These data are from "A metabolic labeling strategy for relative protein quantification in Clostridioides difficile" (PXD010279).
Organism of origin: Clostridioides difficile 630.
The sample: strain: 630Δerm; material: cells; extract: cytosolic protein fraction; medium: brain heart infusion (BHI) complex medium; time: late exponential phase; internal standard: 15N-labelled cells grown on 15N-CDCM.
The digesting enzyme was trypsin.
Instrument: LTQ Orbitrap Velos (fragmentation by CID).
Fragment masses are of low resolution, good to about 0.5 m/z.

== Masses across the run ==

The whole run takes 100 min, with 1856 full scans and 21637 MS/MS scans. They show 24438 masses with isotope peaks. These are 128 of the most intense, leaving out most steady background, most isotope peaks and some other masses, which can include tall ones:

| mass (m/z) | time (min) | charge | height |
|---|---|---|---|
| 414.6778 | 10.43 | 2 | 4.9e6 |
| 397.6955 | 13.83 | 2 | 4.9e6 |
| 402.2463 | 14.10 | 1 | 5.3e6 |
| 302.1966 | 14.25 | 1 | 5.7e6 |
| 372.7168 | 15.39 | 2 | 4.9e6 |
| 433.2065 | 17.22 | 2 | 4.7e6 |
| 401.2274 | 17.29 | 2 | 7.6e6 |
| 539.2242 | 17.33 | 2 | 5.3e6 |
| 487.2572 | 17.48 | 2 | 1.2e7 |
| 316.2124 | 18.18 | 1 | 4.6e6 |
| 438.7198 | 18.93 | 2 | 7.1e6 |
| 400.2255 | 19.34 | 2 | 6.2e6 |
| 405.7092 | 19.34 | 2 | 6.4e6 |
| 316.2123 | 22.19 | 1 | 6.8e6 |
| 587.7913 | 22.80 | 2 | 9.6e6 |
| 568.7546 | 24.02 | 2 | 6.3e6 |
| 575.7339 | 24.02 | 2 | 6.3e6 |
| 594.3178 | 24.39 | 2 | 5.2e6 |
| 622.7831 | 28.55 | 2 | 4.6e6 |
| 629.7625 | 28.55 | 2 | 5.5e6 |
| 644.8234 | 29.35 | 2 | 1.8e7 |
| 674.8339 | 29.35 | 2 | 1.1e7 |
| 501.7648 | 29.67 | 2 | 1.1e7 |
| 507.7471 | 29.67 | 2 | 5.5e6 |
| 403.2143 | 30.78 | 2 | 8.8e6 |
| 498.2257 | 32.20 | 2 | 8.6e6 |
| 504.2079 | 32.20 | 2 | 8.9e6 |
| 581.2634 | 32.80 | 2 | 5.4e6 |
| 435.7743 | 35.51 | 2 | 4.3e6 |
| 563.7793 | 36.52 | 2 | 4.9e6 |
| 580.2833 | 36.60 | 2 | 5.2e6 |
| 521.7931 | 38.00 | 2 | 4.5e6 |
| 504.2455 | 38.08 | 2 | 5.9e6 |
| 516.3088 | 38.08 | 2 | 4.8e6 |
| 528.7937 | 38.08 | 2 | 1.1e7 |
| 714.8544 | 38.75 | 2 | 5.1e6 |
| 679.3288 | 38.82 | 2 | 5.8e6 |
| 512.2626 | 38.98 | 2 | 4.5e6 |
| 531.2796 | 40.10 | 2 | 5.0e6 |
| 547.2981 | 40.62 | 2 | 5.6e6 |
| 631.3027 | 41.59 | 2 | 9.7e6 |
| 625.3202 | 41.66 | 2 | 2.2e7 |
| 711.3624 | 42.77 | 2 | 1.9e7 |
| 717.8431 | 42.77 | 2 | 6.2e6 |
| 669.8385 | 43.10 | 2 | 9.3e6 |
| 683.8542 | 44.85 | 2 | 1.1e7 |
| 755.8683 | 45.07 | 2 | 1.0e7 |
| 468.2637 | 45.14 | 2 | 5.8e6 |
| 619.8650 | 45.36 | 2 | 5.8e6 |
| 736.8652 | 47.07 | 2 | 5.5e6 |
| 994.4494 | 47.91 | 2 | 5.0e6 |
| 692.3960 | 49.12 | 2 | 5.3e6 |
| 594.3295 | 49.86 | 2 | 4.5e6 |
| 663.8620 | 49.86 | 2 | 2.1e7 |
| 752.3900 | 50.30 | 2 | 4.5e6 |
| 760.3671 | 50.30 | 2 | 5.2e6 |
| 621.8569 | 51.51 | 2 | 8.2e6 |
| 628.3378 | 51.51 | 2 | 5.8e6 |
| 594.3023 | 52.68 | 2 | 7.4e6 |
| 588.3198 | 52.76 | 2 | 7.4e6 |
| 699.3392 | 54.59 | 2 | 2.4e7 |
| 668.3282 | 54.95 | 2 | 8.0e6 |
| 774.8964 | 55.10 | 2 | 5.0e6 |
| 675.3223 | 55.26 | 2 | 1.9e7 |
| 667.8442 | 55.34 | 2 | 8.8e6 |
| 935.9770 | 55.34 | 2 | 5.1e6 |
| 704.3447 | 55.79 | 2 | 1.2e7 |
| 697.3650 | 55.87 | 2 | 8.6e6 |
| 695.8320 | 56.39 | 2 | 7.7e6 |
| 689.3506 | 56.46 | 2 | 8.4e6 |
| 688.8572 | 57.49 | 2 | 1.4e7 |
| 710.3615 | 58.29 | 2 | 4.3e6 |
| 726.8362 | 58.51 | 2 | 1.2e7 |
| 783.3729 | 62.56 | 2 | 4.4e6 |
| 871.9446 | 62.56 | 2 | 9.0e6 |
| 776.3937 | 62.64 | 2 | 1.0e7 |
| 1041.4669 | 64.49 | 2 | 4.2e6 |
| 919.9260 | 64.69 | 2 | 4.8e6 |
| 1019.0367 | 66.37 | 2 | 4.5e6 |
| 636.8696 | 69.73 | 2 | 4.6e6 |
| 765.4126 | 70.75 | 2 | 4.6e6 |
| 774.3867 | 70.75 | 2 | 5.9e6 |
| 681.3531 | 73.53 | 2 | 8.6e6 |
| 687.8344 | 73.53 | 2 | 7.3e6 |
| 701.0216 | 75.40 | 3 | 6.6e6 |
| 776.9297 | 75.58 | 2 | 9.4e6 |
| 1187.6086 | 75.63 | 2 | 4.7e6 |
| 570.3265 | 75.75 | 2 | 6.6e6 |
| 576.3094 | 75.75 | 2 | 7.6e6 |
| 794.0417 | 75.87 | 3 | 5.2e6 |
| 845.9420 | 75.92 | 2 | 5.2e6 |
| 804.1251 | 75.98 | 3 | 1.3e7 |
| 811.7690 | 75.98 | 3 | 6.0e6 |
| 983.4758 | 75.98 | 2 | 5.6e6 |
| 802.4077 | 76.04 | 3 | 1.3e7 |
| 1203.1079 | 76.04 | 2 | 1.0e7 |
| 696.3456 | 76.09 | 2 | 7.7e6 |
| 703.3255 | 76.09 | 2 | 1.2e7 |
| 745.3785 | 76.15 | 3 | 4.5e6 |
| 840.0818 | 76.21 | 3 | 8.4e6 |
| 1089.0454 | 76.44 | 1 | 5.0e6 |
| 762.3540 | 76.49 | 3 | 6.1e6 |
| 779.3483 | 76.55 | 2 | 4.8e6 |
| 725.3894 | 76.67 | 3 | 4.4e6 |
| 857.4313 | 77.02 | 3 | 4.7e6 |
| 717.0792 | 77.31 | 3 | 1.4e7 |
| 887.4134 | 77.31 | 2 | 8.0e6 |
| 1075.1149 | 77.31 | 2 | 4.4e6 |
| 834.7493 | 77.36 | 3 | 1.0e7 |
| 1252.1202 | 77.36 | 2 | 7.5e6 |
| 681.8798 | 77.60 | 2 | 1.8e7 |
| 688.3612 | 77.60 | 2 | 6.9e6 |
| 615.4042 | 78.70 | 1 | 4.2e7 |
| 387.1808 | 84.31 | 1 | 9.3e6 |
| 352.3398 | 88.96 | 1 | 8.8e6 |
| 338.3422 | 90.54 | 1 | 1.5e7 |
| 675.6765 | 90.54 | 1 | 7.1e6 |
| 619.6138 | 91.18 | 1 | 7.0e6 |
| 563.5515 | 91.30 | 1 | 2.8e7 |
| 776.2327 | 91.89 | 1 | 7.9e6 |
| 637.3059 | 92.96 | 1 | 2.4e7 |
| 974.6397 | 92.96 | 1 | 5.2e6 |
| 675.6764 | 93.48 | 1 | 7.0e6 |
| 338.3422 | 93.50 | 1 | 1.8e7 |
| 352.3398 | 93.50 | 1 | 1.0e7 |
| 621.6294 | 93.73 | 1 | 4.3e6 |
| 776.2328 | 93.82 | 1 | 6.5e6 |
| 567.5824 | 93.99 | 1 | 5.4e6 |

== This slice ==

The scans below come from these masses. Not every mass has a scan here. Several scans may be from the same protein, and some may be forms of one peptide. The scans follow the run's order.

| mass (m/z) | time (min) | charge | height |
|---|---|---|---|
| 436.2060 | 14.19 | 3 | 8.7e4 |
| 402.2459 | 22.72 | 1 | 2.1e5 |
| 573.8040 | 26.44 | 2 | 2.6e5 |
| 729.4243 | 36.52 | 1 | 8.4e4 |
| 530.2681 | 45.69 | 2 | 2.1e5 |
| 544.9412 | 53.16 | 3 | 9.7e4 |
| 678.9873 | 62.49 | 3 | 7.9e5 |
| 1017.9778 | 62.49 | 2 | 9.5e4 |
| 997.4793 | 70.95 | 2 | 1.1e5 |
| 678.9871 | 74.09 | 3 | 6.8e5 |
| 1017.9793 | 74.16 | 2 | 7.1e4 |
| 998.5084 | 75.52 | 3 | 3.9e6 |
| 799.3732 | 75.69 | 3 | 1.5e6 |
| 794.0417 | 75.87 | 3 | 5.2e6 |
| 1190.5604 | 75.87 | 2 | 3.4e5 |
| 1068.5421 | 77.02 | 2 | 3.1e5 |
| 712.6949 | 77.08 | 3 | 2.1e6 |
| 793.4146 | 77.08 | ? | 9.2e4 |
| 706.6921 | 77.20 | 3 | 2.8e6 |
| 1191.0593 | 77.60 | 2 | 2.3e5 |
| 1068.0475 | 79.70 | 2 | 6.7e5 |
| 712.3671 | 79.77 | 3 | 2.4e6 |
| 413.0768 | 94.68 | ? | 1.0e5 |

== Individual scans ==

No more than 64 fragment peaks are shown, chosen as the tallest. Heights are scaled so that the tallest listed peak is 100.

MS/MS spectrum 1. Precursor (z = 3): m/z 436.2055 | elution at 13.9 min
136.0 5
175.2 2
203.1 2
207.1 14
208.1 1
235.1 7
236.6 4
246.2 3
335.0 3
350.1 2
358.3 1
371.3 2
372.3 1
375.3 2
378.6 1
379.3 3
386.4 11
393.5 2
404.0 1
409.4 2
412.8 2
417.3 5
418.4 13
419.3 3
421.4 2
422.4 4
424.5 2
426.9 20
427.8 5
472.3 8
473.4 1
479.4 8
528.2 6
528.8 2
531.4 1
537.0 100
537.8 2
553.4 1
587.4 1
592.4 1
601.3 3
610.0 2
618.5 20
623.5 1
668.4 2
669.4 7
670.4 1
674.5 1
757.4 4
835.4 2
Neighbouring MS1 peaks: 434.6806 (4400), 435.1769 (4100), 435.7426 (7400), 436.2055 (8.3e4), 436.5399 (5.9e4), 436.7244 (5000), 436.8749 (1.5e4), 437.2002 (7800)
Fragment ions: 246.2 y2 +AR | 472.3 y4 +PE | 236.6 y4^2+ | 422.4 y8^2+ | 479.4 y9^2+ +N | 537.0 y10^2+ +D | 618.5 y11^2+ +Y | 235.1 b2 +AY | 350.1 b3 +D | 418.4 b8^2+ | 207.1 a2 | 136.0 imm. Y | 473.4 y4 iso1
Match: AYDNGAKDPEAR
Certainty: 0.99

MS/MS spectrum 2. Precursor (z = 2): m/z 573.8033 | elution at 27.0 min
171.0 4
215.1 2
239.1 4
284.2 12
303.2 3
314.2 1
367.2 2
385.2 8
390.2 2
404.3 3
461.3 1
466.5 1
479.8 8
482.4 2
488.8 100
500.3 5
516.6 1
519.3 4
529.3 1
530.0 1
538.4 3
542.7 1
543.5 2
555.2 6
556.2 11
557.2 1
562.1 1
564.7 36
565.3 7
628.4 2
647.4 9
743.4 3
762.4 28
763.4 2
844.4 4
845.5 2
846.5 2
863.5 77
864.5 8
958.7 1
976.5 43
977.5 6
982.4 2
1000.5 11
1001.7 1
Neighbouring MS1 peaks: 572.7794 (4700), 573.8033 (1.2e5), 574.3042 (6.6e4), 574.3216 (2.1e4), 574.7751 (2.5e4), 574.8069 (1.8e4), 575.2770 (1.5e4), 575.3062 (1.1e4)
Fragment ions: 303.2 y3 +GVK | 404.3 y4 +T | 519.3 y5 +D | 647.4 y6 +Q | 762.4 y7 +D | 863.5 y8 +T | 976.5 y9 +I | 488.8 y9^2+ | 538.4 y10^2+ +V | 171.0 b2 +AV | 284.2 b3 +I | 385.2 b4 +T | 500.3 b5 +D | 628.4 b6 +Q | 743.4 b7 +D | 844.4 b8 +T | 1000.5 b10 +GV | 479.8 y9-18^2+ | 367.2 b4-18 | 482.4 b5-18 | 982.4 b10-18 | 564.7 prec-18^2+ | 763.4 y7 iso1 | 864.5 y8 iso1 | 977.5 y9 iso1 | 1001.7 b10 iso1
Match: AVITDQDTGVK
Certainty: 0.99

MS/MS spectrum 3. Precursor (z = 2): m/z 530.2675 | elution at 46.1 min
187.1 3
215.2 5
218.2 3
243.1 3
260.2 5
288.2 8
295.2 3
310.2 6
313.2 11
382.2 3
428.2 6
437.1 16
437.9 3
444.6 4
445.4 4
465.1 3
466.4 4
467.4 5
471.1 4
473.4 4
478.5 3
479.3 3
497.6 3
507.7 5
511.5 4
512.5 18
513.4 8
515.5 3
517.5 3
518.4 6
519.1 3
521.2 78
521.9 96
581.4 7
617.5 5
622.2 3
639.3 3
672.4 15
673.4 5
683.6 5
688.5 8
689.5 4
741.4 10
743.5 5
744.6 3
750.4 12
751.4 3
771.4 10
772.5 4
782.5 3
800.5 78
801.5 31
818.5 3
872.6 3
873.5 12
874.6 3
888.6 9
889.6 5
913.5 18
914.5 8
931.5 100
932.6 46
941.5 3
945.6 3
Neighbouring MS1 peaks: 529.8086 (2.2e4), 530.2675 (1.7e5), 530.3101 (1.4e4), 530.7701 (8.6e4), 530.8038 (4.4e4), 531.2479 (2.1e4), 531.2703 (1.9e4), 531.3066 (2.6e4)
Fragment ions: 310.2 y2 +YK | 672.4 y5 +FSQ | 743.5 y6 +A | 800.5 y7 +G | 931.5 y8 +M | 260.2 b2 +KM | 750.4 b7 | 913.5 b8 +Y | 782.5 y7-18 | 243.1 b2-17 | 518.4 b5-17 | 521.2 prec-18^2+ | 673.4 y5 iso1 | 744.6 y6 iso1 | 751.4 b7 iso1 | 801.5 y7 iso1 | 914.5 b8 iso1 | 932.6 y8 iso1
Match: KMGAFSQYK
Certainty: 0.99

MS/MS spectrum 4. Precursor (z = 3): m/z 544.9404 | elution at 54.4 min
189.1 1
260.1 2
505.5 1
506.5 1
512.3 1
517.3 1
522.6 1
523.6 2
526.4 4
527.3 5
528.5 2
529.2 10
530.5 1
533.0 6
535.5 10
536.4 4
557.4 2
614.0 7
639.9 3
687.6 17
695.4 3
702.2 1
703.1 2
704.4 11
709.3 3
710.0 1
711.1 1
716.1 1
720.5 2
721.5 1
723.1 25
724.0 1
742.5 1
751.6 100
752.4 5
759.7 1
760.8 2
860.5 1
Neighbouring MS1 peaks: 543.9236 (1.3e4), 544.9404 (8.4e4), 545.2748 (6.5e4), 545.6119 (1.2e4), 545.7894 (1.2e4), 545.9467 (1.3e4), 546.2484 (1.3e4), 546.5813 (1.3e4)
Fragment ions: 557.4 y5 | 614.0 y10^2+ | 723.1 y12^2+ +AF | 751.6 y13^2+ +G | 687.6 y11^2+ or b12^2+
Match: MGAFSQYKYPEALK
Certainty: 0.99

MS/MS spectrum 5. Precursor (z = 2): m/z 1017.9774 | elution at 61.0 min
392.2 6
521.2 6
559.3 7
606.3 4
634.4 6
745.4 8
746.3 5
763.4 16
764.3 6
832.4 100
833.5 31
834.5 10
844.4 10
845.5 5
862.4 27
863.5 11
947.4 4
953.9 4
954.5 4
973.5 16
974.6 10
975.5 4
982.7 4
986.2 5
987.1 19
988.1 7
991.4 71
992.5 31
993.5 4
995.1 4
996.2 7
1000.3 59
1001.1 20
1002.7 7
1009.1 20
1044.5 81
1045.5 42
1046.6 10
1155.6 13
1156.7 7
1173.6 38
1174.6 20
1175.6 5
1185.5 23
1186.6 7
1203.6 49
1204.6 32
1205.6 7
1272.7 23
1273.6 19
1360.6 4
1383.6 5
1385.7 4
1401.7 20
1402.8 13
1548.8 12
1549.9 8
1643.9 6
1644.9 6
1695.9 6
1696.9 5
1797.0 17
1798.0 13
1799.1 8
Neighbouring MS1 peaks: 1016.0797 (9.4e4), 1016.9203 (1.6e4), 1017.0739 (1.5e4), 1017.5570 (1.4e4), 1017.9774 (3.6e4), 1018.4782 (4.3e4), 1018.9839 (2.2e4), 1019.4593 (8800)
Fragment ions: 392.2 y3 +C(+71.04)AK | 521.2 y4 +E | 832.4 y7 +PTL | 947.4 y8 +D | 1044.5 y9 +P | 1173.6 y10 +E | 1272.7 y11 +V | 1548.8 y13 +FE | 1695.9 y14 +F | 1797.0 y15 +T | 763.4 b6 | 862.4 b7 +V | 991.4 b8 +E | 1203.6 b10 +PD | 1643.9 b14 | 1155.6 y10-18 | 745.4 b6-18 | 844.4 b7-18 | 973.5 b8-18 | 1185.5 b10-18 | 606.3 a5 | 1401.7 y12 or b12 | 1009.1 prec-18^2+ | 764.3 b6 iso1 | 833.5 y7 iso1 | 845.5 b7-18 iso1 | 863.5 b7 iso1 | 974.6 b8-18 iso1 | 992.5 b8 iso1 | 1045.5 y9 iso1 | 1156.7 y10-18 iso1 | 1174.6 y10 iso1 | 1204.6 b10 iso1 | 1273.6 y11 iso1 | 1549.9 y13 iso1 | 1644.9 b14 iso1 | 1696.9 y14 iso1 | 1798.0 y15 iso1
Match: HTTFFEVEPDPTLEC(+71.04)AK
Certainty: 0.99

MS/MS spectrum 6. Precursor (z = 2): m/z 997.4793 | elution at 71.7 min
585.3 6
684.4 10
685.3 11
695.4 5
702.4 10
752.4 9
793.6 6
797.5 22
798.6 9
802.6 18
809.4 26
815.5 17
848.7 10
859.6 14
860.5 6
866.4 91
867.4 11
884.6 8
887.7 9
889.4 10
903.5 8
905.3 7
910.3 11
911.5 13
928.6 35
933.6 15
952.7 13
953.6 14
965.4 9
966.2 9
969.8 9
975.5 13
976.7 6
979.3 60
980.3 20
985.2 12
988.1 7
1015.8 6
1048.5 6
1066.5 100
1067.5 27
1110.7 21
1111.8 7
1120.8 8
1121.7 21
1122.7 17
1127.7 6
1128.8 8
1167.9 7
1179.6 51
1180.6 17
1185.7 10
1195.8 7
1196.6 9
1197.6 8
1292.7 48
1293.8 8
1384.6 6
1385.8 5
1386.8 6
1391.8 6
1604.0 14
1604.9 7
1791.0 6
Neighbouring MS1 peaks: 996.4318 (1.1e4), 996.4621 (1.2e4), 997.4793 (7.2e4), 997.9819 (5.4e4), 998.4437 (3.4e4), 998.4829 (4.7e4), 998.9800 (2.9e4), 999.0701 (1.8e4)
Fragment ions: 695.4 y7 | 752.4 y8 +G | 809.4 y9 +G | 866.4 y10 +G | 979.3 y11 +I | 1066.5 y12 +S | 1179.6 y13 +I | 1292.7 y14 +I | 1391.8 y15 +V | 1604.0 y17 +PD | 802.6 y17^2+ | 859.6 y18^2+ +N | 702.4 b6 | 815.5 b7 +I | 928.6 b8 +I | 1015.8 b9 +S | 1128.8 b10 +I | 1185.7 b11 +G | 1386.8 b14 +GGS | 1791.0 b18 | 1048.5 y12-18 | 793.6 y17-18^2+ | 585.3 b5-18 | 684.4 b6-18 | 685.3 b6-17 | 797.5 b7-18 | 911.5 b8-17 | 1110.7 b10-18 | 798.6 b7-18 iso1 | 867.4 y10 iso1 | 980.3 y11 iso1 | 1067.5 y12 iso1 | 1111.8 b10-18 iso1 | 1180.6 y13 iso1 | 1293.8 y14 iso1
Match: EFNPDVIISIGGGSAM(+15.99)DAGK
Certainty: 0.99

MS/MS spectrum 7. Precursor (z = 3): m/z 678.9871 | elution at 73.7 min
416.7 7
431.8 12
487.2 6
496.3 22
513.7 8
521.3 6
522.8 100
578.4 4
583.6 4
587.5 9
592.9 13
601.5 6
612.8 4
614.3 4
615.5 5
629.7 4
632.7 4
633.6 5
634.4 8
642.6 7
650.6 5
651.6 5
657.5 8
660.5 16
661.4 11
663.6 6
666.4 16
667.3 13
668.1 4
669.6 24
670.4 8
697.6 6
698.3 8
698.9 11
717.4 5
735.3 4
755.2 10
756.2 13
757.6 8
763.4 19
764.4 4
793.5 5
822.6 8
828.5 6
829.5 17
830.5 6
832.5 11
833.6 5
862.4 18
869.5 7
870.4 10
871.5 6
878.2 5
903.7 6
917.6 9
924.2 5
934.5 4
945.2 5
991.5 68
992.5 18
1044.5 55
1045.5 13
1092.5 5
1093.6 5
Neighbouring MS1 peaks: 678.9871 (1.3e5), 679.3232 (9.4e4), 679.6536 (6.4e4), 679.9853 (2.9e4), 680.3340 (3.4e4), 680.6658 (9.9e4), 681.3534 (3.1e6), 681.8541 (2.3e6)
The same neutral mass as scan 5, in a different charge state, but 13 min later. Recurring here: that scan's b6, b7, b8, y4, y7 and y9.
Fragment ions: 521.3 y4 | 634.4 y5 +L | 832.5 y7 +PT | 416.7 y7^2+ | 1044.5 y9 +PD | 522.8 y9^2+ | 587.5 y10^2+ +E | 487.2 b4 | 763.4 b6 +FE | 862.4 b7 +V | 431.8 b7^2+ | 991.5 b8 +E | 496.3 b8^2+ | 822.6 b14^2+ | 717.4 y6-18 | 764.4 b6 iso1 | 833.6 y7 iso1 | 992.5 b8 iso1 | 1045.5 y9 iso1
Match: HTTFFEVEPDPTLEC(+71.04)AK
Certainty: 0.99

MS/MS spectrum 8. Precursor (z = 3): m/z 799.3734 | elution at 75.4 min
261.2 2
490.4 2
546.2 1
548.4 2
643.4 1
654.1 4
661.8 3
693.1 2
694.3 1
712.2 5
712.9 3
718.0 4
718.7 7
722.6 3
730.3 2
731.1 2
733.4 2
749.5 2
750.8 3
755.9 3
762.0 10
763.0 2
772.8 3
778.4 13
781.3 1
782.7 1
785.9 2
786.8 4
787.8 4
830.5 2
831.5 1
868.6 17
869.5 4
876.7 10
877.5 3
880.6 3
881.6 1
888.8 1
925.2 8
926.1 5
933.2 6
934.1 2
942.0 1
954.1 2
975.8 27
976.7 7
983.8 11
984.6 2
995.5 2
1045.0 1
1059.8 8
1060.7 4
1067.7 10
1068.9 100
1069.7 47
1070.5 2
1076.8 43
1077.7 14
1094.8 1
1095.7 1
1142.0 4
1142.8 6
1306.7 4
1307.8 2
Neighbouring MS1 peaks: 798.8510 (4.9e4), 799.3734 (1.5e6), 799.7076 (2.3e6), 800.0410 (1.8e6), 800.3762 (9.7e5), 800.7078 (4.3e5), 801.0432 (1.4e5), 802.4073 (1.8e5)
Fragment ions: 490.4 y4 | 733.4 y6 +QD | 880.6 y7 +F | 995.5 y8 +D | 1306.7 y11 +PDV | 654.1 y11^2+ | 722.6 y12^2+ +H | 786.8 y13^2+ +E | 868.6 y14^2+ +Y | 925.2 y15^2+ +L | 975.8 y16^2+ +T | 1068.9 y17^2+ +W | 712.9 y17^3+ | 1142.0 y18^2+ +M(+15.99) | 762.0 y18^3+ | 954.1 b15^2+ | 1059.8 y17-18^2+ or y17-17^2+ | 881.6 y7 iso1 | 1307.8 y11 iso1
Match: IM(+15.99)WTLYEHPDVDFQDLAMR
Certainty: 0.99

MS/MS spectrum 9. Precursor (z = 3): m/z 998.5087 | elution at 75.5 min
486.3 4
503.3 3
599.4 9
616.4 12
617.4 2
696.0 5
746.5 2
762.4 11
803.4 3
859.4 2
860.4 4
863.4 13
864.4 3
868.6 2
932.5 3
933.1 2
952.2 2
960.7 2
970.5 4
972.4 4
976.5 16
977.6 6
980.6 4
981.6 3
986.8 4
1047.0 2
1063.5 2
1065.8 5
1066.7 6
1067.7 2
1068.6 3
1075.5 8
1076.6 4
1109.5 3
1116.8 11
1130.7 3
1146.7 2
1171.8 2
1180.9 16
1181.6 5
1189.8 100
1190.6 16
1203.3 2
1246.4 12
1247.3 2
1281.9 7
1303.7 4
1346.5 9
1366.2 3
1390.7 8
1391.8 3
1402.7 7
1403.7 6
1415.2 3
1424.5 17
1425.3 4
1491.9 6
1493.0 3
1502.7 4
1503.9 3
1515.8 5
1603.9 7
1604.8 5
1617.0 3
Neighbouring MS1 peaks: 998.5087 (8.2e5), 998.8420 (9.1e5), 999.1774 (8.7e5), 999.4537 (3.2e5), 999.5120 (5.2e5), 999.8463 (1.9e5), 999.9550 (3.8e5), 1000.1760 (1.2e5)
Compared with scan 2, this peptide measures about 1846.91 Da heavier. The peaks in common include scan 2's y7, y8 and y9.
Fragment ions: 762.4 y7 | 863.4 y8 +T | 976.5 y9 +I | 1075.5 y10 +V | 1146.7 y11 +A | 1390.7 y13 +PF | 696.0 y13^2+ | 1491.9 y14 +T | 746.5 y14^2+ | 860.4 y16^2+ +EV | 932.5 y18^2+ +GS | 1047.0 y21^2+ +AGT | 1189.8 y24^2+ +PTS | 1246.4 y25^2+ +I | 503.3 b5 | 616.4 b6 +I | 1130.7 b12 | 1502.7 b16 | 1603.9 b17 +T | 1116.8 b23^2+ | 1346.5 b27^2+ | 1424.5 b29^2+ +GV | 1180.9 y24-18^2+ | 486.3 b5-17 | 599.4 b6-17 | 1415.2 b29-18^2+ | 617.4 b6 iso1 | 864.4 y8 iso1 | 977.6 y9 iso1 | 1076.6 y10 iso1 | 1391.8 y13 iso1 | 1493.0 y14 iso1 | 1604.8 b17 iso1
Match: ANFVAIPTSAGTGSEVTPFAVITDQDTGVK
Certainty: 0.99

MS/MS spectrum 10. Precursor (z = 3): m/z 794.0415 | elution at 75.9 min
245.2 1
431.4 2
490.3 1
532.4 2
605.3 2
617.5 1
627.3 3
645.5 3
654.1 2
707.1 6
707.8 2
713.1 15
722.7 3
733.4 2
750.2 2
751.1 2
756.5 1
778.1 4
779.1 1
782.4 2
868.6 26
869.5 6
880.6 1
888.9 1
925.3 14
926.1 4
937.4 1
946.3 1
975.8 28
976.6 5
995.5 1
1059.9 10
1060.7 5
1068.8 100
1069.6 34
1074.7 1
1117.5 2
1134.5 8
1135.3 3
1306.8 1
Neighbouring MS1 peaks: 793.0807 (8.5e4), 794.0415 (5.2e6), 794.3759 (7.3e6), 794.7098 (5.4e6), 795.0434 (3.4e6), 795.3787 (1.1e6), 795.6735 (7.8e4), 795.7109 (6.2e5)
Compared with scan 8, this peptide measures about 16.00 Da lighter. Shared peaks include scan 8's y11^2+, y12^2+, y14^2+, y15^2+, y16^2+, y17^2+ and y17^3+. Shifted by that mass, divided by the ion's charge: that scan's y18^2+ to 1134.5.
Fragment ions: 654.1 y11^2+ | 722.7 y12^2+ +H | 868.6 y14^2+ +YE | 925.3 y15^2+ +L | 975.8 y16^2+ +T | 1068.8 y17^2+ +W | 713.1 y17^3+ | 1134.5 y18^2+ +M | 751.1 b12^2+ | 778.1 y13-18^2+ | 1059.9 y17-18^2+ | 627.3 b5-18
Match: IMWTLYEHPDVDFQDLAMR
Certainty: 0.99

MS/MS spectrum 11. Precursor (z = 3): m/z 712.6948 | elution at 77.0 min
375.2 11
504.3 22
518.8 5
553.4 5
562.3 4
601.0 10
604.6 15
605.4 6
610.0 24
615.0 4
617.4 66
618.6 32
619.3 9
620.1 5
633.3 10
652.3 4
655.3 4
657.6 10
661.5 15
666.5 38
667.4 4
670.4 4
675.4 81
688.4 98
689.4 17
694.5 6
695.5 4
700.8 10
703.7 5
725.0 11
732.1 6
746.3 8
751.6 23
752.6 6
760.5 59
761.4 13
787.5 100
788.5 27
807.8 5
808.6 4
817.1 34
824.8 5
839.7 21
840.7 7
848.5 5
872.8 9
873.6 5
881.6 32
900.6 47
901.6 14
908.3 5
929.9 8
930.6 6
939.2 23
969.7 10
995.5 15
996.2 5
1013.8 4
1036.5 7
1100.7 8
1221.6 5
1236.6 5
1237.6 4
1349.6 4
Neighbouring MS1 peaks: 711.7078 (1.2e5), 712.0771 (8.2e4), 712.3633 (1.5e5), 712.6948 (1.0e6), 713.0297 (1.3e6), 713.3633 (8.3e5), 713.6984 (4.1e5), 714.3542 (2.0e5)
Fragment ions: 504.3 y4 | 617.4 y5 +I | 688.4 y6 +A | 787.5 y7 +V | 900.6 y8 +L | 1100.7 y10 +SL | 615.0 y11^2+ +Q | 633.3 b6 | 908.3 b8 +KF | 1036.5 b9 +Q | 518.8 b9^2+ | 562.3 b10^2+ +S | 1236.6 b11 +L | 618.6 b11^2+ | 1349.6 b12 +L | 675.4 b12^2+ | 725.0 b13^2+ +V | 760.5 b14^2+ +A | 995.5 b18^2+ | 670.4 y6-18 | 553.4 b10-18^2+ | 610.0 b11-18^2+ | 666.5 b12-18^2+ | 751.6 b14-18^2+ | 375.2 b4 or y3 | 817.1 y14^2+ or b15^2+ | 881.6 y15^2+ or b16^2+ | 929.9 b17-18^2+ or y16-18^2+ | 939.2 y16^2+ or b17^2+ | 689.4 y6 iso1 | 788.5 y7 iso1 | 901.6 y8 iso1 | 1237.6 b11 iso1
Match: GN(+0.98)SDEEKFQSLLVAIEDLK
Certainty: 0.95

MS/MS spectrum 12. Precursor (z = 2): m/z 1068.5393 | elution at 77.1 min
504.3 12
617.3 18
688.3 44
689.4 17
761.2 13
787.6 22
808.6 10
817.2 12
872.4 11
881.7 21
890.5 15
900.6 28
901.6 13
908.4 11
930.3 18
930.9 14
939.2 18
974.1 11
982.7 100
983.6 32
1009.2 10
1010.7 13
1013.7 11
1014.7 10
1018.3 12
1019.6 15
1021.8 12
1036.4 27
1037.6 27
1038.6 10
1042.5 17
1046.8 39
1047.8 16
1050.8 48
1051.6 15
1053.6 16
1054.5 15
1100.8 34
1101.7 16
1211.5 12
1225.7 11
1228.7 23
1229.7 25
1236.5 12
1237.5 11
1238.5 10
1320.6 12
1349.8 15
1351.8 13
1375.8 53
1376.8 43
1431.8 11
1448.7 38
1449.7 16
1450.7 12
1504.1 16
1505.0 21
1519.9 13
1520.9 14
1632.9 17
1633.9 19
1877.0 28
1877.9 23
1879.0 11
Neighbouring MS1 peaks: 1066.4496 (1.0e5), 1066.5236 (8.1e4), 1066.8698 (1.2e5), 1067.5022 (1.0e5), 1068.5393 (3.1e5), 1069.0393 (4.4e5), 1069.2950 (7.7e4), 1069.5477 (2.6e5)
The same neutral mass as scan 11, at another charge and at about the same time. Recurring here: that scan's b11, b12, y4, y5, y6, y7, y8 and y10.
Fragment ions: 504.3 y4 | 617.3 y5 +I | 688.3 y6 +A | 787.6 y7 +V | 900.6 y8 +L | 1013.7 y9 +L | 1100.8 y10 +S | 1228.7 y11 +Q | 1375.8 y12 +F | 1632.9 y14 +EK | 1877.0 y16 +DE | 982.7 y17^2+ +S | 761.2 b7 | 908.4 b8 +F | 1036.4 b9 +Q | 1236.5 b11 +SL | 1349.8 b12 +L | 1448.7 b13 +V | 1519.9 b14 +A | 1018.3 b9-18 | 817.2 y14^2+ or b15^2+ | 881.7 y15^2+ or b16^2+ | 939.2 y16^2+ or b17^2+ | 689.4 y6 iso1 | 901.6 y8 iso1 | 1101.7 y10 iso1 | 1376.8 y12 iso1 | 1449.7 b13 iso1 | 1520.9 b14 iso1 | 1633.9 y14 iso1 | 1877.9 y16 iso1
Match: GN(+0.98)SDEEKFQSLLVAIEDLK
Certainty: 0.65

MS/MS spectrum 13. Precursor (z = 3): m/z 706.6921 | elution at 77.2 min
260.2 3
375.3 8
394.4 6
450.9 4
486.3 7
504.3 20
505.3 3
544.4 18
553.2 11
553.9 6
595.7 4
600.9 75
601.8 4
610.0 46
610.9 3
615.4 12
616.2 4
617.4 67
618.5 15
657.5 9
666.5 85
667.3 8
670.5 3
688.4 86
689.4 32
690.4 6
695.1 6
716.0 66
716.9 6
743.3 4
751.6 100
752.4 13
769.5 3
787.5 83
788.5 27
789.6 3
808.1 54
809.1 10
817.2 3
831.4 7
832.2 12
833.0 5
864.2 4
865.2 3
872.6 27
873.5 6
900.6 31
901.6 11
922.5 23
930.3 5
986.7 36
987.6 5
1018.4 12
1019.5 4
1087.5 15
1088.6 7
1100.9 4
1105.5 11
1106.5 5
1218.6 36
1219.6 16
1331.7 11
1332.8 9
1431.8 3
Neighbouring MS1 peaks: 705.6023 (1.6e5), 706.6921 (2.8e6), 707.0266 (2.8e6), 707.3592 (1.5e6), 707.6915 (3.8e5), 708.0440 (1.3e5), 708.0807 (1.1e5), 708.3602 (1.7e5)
Against scan 11, the neutral mass is about 18.01 Da lighter. Shared peaks include scan 11's y4, y5, y6, y7 and y8. Shifted by that mass, divided by the ion's charge: that scan's b9 to 1018.4, b10^2+ to 553.2, b11 to 1218.6, b11^2+ to 610.0, b12 to 1331.7.
Fragment ions: 260.2 y2 +LK | 375.3 y3 +D | 504.3 y4 +E | 617.4 y5 +I | 688.4 y6 +A | 787.5 y7 +V | 394.4 y7^2+ | 900.6 y8 +L | 450.9 y8^2+ | 817.2 y14^2+ | 743.3 b7 | 1018.4 b9 +FQ | 1105.5 b10 +S | 553.2 b10^2+ | 1218.6 b11 +L | 610.0 b11^2+ | 1331.7 b12 +L | 666.5 b12^2+ | 716.0 b13^2+ +V | 751.6 b14^2+ +A | 808.1 b15^2+ +I | 986.7 b18^2+ +EDL | 670.5 y6-18 | 769.5 y7-18 | 1087.5 b10-18 | 544.4 b10-18^2+ | 600.9 b11-18^2+ | 657.5 b12-18^2+ | 872.6 b16^2+ or y15-18^2+ | 505.3 y4 iso1 | 618.5 y5 iso1 | 689.4 y6 iso1 | 788.5 y7 iso1 | 901.6 y8 iso1 | 1019.5 b9 iso1 | 1088.6 b10-18 iso1 | 1106.5 b10 iso1 | 1219.6 b11 iso1 | 1332.8 b12 iso1
Match: GN(-17.03)SDEEKFQSLLVAIEDLK
Certainty: 0.65

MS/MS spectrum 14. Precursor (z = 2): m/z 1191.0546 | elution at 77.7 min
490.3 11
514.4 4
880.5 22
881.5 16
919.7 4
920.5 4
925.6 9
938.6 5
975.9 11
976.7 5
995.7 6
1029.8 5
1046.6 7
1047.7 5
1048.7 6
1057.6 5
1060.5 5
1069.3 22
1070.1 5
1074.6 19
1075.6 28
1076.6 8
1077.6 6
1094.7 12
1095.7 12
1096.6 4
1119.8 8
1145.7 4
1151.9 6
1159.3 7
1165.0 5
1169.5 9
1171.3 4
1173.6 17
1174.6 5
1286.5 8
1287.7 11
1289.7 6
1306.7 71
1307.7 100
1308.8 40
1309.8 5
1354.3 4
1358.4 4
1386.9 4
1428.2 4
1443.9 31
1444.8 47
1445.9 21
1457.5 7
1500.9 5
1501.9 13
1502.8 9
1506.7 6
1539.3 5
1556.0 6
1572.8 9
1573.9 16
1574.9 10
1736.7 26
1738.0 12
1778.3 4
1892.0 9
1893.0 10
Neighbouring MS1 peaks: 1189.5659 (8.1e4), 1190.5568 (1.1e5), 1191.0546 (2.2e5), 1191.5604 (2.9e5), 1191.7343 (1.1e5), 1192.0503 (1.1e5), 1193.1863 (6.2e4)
Fragment ions: no ion series assigned
Match: none found

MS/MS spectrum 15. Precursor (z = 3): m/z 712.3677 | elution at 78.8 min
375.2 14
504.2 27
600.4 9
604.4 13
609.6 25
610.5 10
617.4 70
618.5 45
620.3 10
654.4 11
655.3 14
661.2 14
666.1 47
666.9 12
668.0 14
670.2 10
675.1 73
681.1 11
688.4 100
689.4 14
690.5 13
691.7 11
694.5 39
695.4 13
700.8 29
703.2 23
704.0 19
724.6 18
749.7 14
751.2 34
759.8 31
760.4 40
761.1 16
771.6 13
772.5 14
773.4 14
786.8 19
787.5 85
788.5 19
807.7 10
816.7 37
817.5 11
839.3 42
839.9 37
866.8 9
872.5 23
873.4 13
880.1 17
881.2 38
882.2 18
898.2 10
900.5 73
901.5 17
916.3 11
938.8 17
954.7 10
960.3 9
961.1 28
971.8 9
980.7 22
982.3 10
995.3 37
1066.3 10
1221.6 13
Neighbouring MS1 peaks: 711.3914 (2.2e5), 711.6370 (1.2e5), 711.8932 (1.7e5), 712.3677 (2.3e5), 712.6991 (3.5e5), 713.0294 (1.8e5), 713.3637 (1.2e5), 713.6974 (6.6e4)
Relative to scan 11, this peptide measures about 0.98 Da lighter. Recurring here: scan 11's b12^2+, b13^2+, b18^2+, y4, y5, y6, y7 and y8.
Fragment ions: 375.2 y3 +DLK | 504.2 y4 +E | 617.4 y5 +I | 688.4 y6 +A | 787.5 y7 +V | 900.5 y8 +L | 675.1 b12^2+ | 724.6 b13^2+ +V | 759.8 b14^2+ +A | 816.7 b15^2+ +I | 881.2 b16^2+ +E | 995.3 b18^2+ +DL | 938.8 b17^2+ or y16^2+ | 689.4 y6 iso1 | 788.5 y7 iso1 | 901.5 y8 iso1
Match: GNSDEEKFQSLLVAIEDLK
Certainty: 0.99

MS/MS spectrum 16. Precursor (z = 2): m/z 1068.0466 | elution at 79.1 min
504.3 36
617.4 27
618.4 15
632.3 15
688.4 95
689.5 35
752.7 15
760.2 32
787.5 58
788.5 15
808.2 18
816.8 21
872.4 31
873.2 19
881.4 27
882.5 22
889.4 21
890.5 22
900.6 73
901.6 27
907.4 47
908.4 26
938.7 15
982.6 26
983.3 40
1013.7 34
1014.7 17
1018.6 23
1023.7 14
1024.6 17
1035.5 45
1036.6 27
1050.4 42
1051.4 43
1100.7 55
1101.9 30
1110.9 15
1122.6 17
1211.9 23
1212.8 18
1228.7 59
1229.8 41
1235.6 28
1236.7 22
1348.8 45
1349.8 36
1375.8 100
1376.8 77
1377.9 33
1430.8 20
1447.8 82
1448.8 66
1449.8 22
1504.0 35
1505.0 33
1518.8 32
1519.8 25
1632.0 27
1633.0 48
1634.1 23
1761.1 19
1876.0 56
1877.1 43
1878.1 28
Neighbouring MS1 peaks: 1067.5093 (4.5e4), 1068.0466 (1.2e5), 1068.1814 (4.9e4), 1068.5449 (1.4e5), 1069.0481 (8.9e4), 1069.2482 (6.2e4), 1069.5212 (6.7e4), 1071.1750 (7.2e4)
The same neutral mass as scan 15, at another charge and at about the same time. Recurring here: scan 15's b14^2+, y4, y5, y6, y7 and y8.
Fragment ions: 504.3 y4 | 617.4 y5 +I | 688.4 y6 +A | 787.5 y7 +V | 900.6 y8 +L | 1013.7 y9 +L | 1100.7 y10 +S | 1228.7 y11 +Q | 1375.8 y12 +F | 1504.0 y13 +K | 752.7 y13^2+ | 1633.0 y14 +E | 1877.1 y16 +DE | 982.6 y17^2+ +S | 632.3 b6 | 907.4 b8 +KF | 1035.5 b9 +Q | 1122.6 b10 +S | 1235.6 b11 +L | 1348.8 b12 +L | 1447.8 b13 +V | 1518.8 b14 +A | 760.2 b14^2+ | 1632.0 b15 +I | 1876.0 b17 +ED | 938.7 b17^2+ | 889.4 b8-18 | 890.5 b8-17 | 1018.6 b9-17 | 808.2 y14-18^2+ or b15-17^2+ | 881.4 y15^2+ or b16^2+ | 689.5 y6 iso1 | 788.5 y7 iso1 | 901.6 y8 iso1 | 908.4 b8 iso1 | 1014.7 y9 iso1 | 1036.6 b9 iso1 | 1101.9 y10 iso1 | 1229.8 y11 iso1 | 1236.7 b11 iso1 | 1349.8 b12 iso1 | 1376.8 y12 iso1 | 1448.8 b13 iso1 | 1505.0 y13 iso1 | 1519.8 b14 iso1 | 1634.1 y14 iso1 | 1878.1 y16 iso1
Match: GNSDEEKFQSLLVAIEDLK
Certainty: 0.99

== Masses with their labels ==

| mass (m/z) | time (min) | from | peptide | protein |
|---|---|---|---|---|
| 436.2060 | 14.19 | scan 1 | AYDNGAKDPEAR | Aldehyde-alcohol dehydrogenase (A0AB74Q8D4) |
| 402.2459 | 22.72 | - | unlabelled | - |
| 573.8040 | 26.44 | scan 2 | AVITDQDTGVK | Aldehyde-alcohol dehydrogenase (A0AB74Q8D4) |
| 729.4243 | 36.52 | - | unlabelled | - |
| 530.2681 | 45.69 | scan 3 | KMGAFSQYK | Aldehyde-alcohol dehydrogenase (A0AB74Q8D4) |
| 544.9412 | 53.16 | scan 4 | MGAFSQYKYPEALK | Aldehyde-alcohol dehydrogenase (A0AB74Q8D4) |
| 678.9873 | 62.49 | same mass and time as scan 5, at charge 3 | HTTFFEVEPDPTLEC(+71.04)AK | Aldehyde-alcohol dehydrogenase (A0AB74Q8D4) |
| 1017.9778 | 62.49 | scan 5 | HTTFFEVEPDPTLEC(+71.04)AK | Aldehyde-alcohol dehydrogenase (A0AB74Q8D4) |
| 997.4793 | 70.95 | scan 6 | EFNPDVIISIGGGSAM(+15.99)DAGK | Aldehyde-alcohol dehydrogenase (A0AB74Q8D4) |
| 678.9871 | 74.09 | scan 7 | HTTFFEVEPDPTLEC(+71.04)AK | Aldehyde-alcohol dehydrogenase (A0AB74Q8D4) |
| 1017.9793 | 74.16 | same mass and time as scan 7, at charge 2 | HTTFFEVEPDPTLEC(+71.04)AK | Aldehyde-alcohol dehydrogenase (A0AB74Q8D4) |
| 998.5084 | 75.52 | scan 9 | ANFVAIPTSAGTGSEVTPFAVITDQDTGVK | Aldehyde-alcohol dehydrogenase (A0AB74Q8D4) |
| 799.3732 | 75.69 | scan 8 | IM(+15.99)WTLYEHPDVDFQDLAMR | Aldehyde-alcohol dehydrogenase (A0AB74Q8D4) |
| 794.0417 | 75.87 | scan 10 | IMWTLYEHPDVDFQDLAMR | Aldehyde-alcohol dehydrogenase (A0AB74Q8D4) |
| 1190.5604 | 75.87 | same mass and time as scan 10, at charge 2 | IMWTLYEHPDVDFQDLAMR | Aldehyde-alcohol dehydrogenase (A0AB74Q8D4) |
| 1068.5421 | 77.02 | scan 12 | GN(+0.98)SDEEKFQSLLVAIEDLK (uncertain) | Aldehyde-alcohol dehydrogenase (A0AB74Q8D4), if the peptide is right |
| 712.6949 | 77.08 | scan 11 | GN(+0.98)SDEEKFQSLLVAIEDLK | Aldehyde-alcohol dehydrogenase (A0AB74Q8D4) |
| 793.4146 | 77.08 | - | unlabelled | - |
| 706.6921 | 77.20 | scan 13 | GN(-17.03)SDEEKFQSLLVAIEDLK (uncertain) | Aldehyde-alcohol dehydrogenase (A0AB74Q8D4), if the peptide is right |
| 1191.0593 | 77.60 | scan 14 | unlabelled | - |
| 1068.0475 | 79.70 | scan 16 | GNSDEEKFQSLLVAIEDLK | Aldehyde-alcohol dehydrogenase (A0AB74Q8D4) |
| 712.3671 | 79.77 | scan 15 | GNSDEEKFQSLLVAIEDLK | Aldehyde-alcohol dehydrogenase (A0AB74Q8D4) |
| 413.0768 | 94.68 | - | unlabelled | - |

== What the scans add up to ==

- Scans 1, 2, 3, 4, 5, 6, 7, 8, 9, 10, 11, 15 and 16: 9 peptides of Aldehyde-alcohol dehydrogenase (adhE_1, A0AB74Q8D4). These scans cover residues 531-547, 555-593, 611-640, 710-721, 780-794 and 807-825 of its 884 residues. Scans 12 and 13 may belong here too.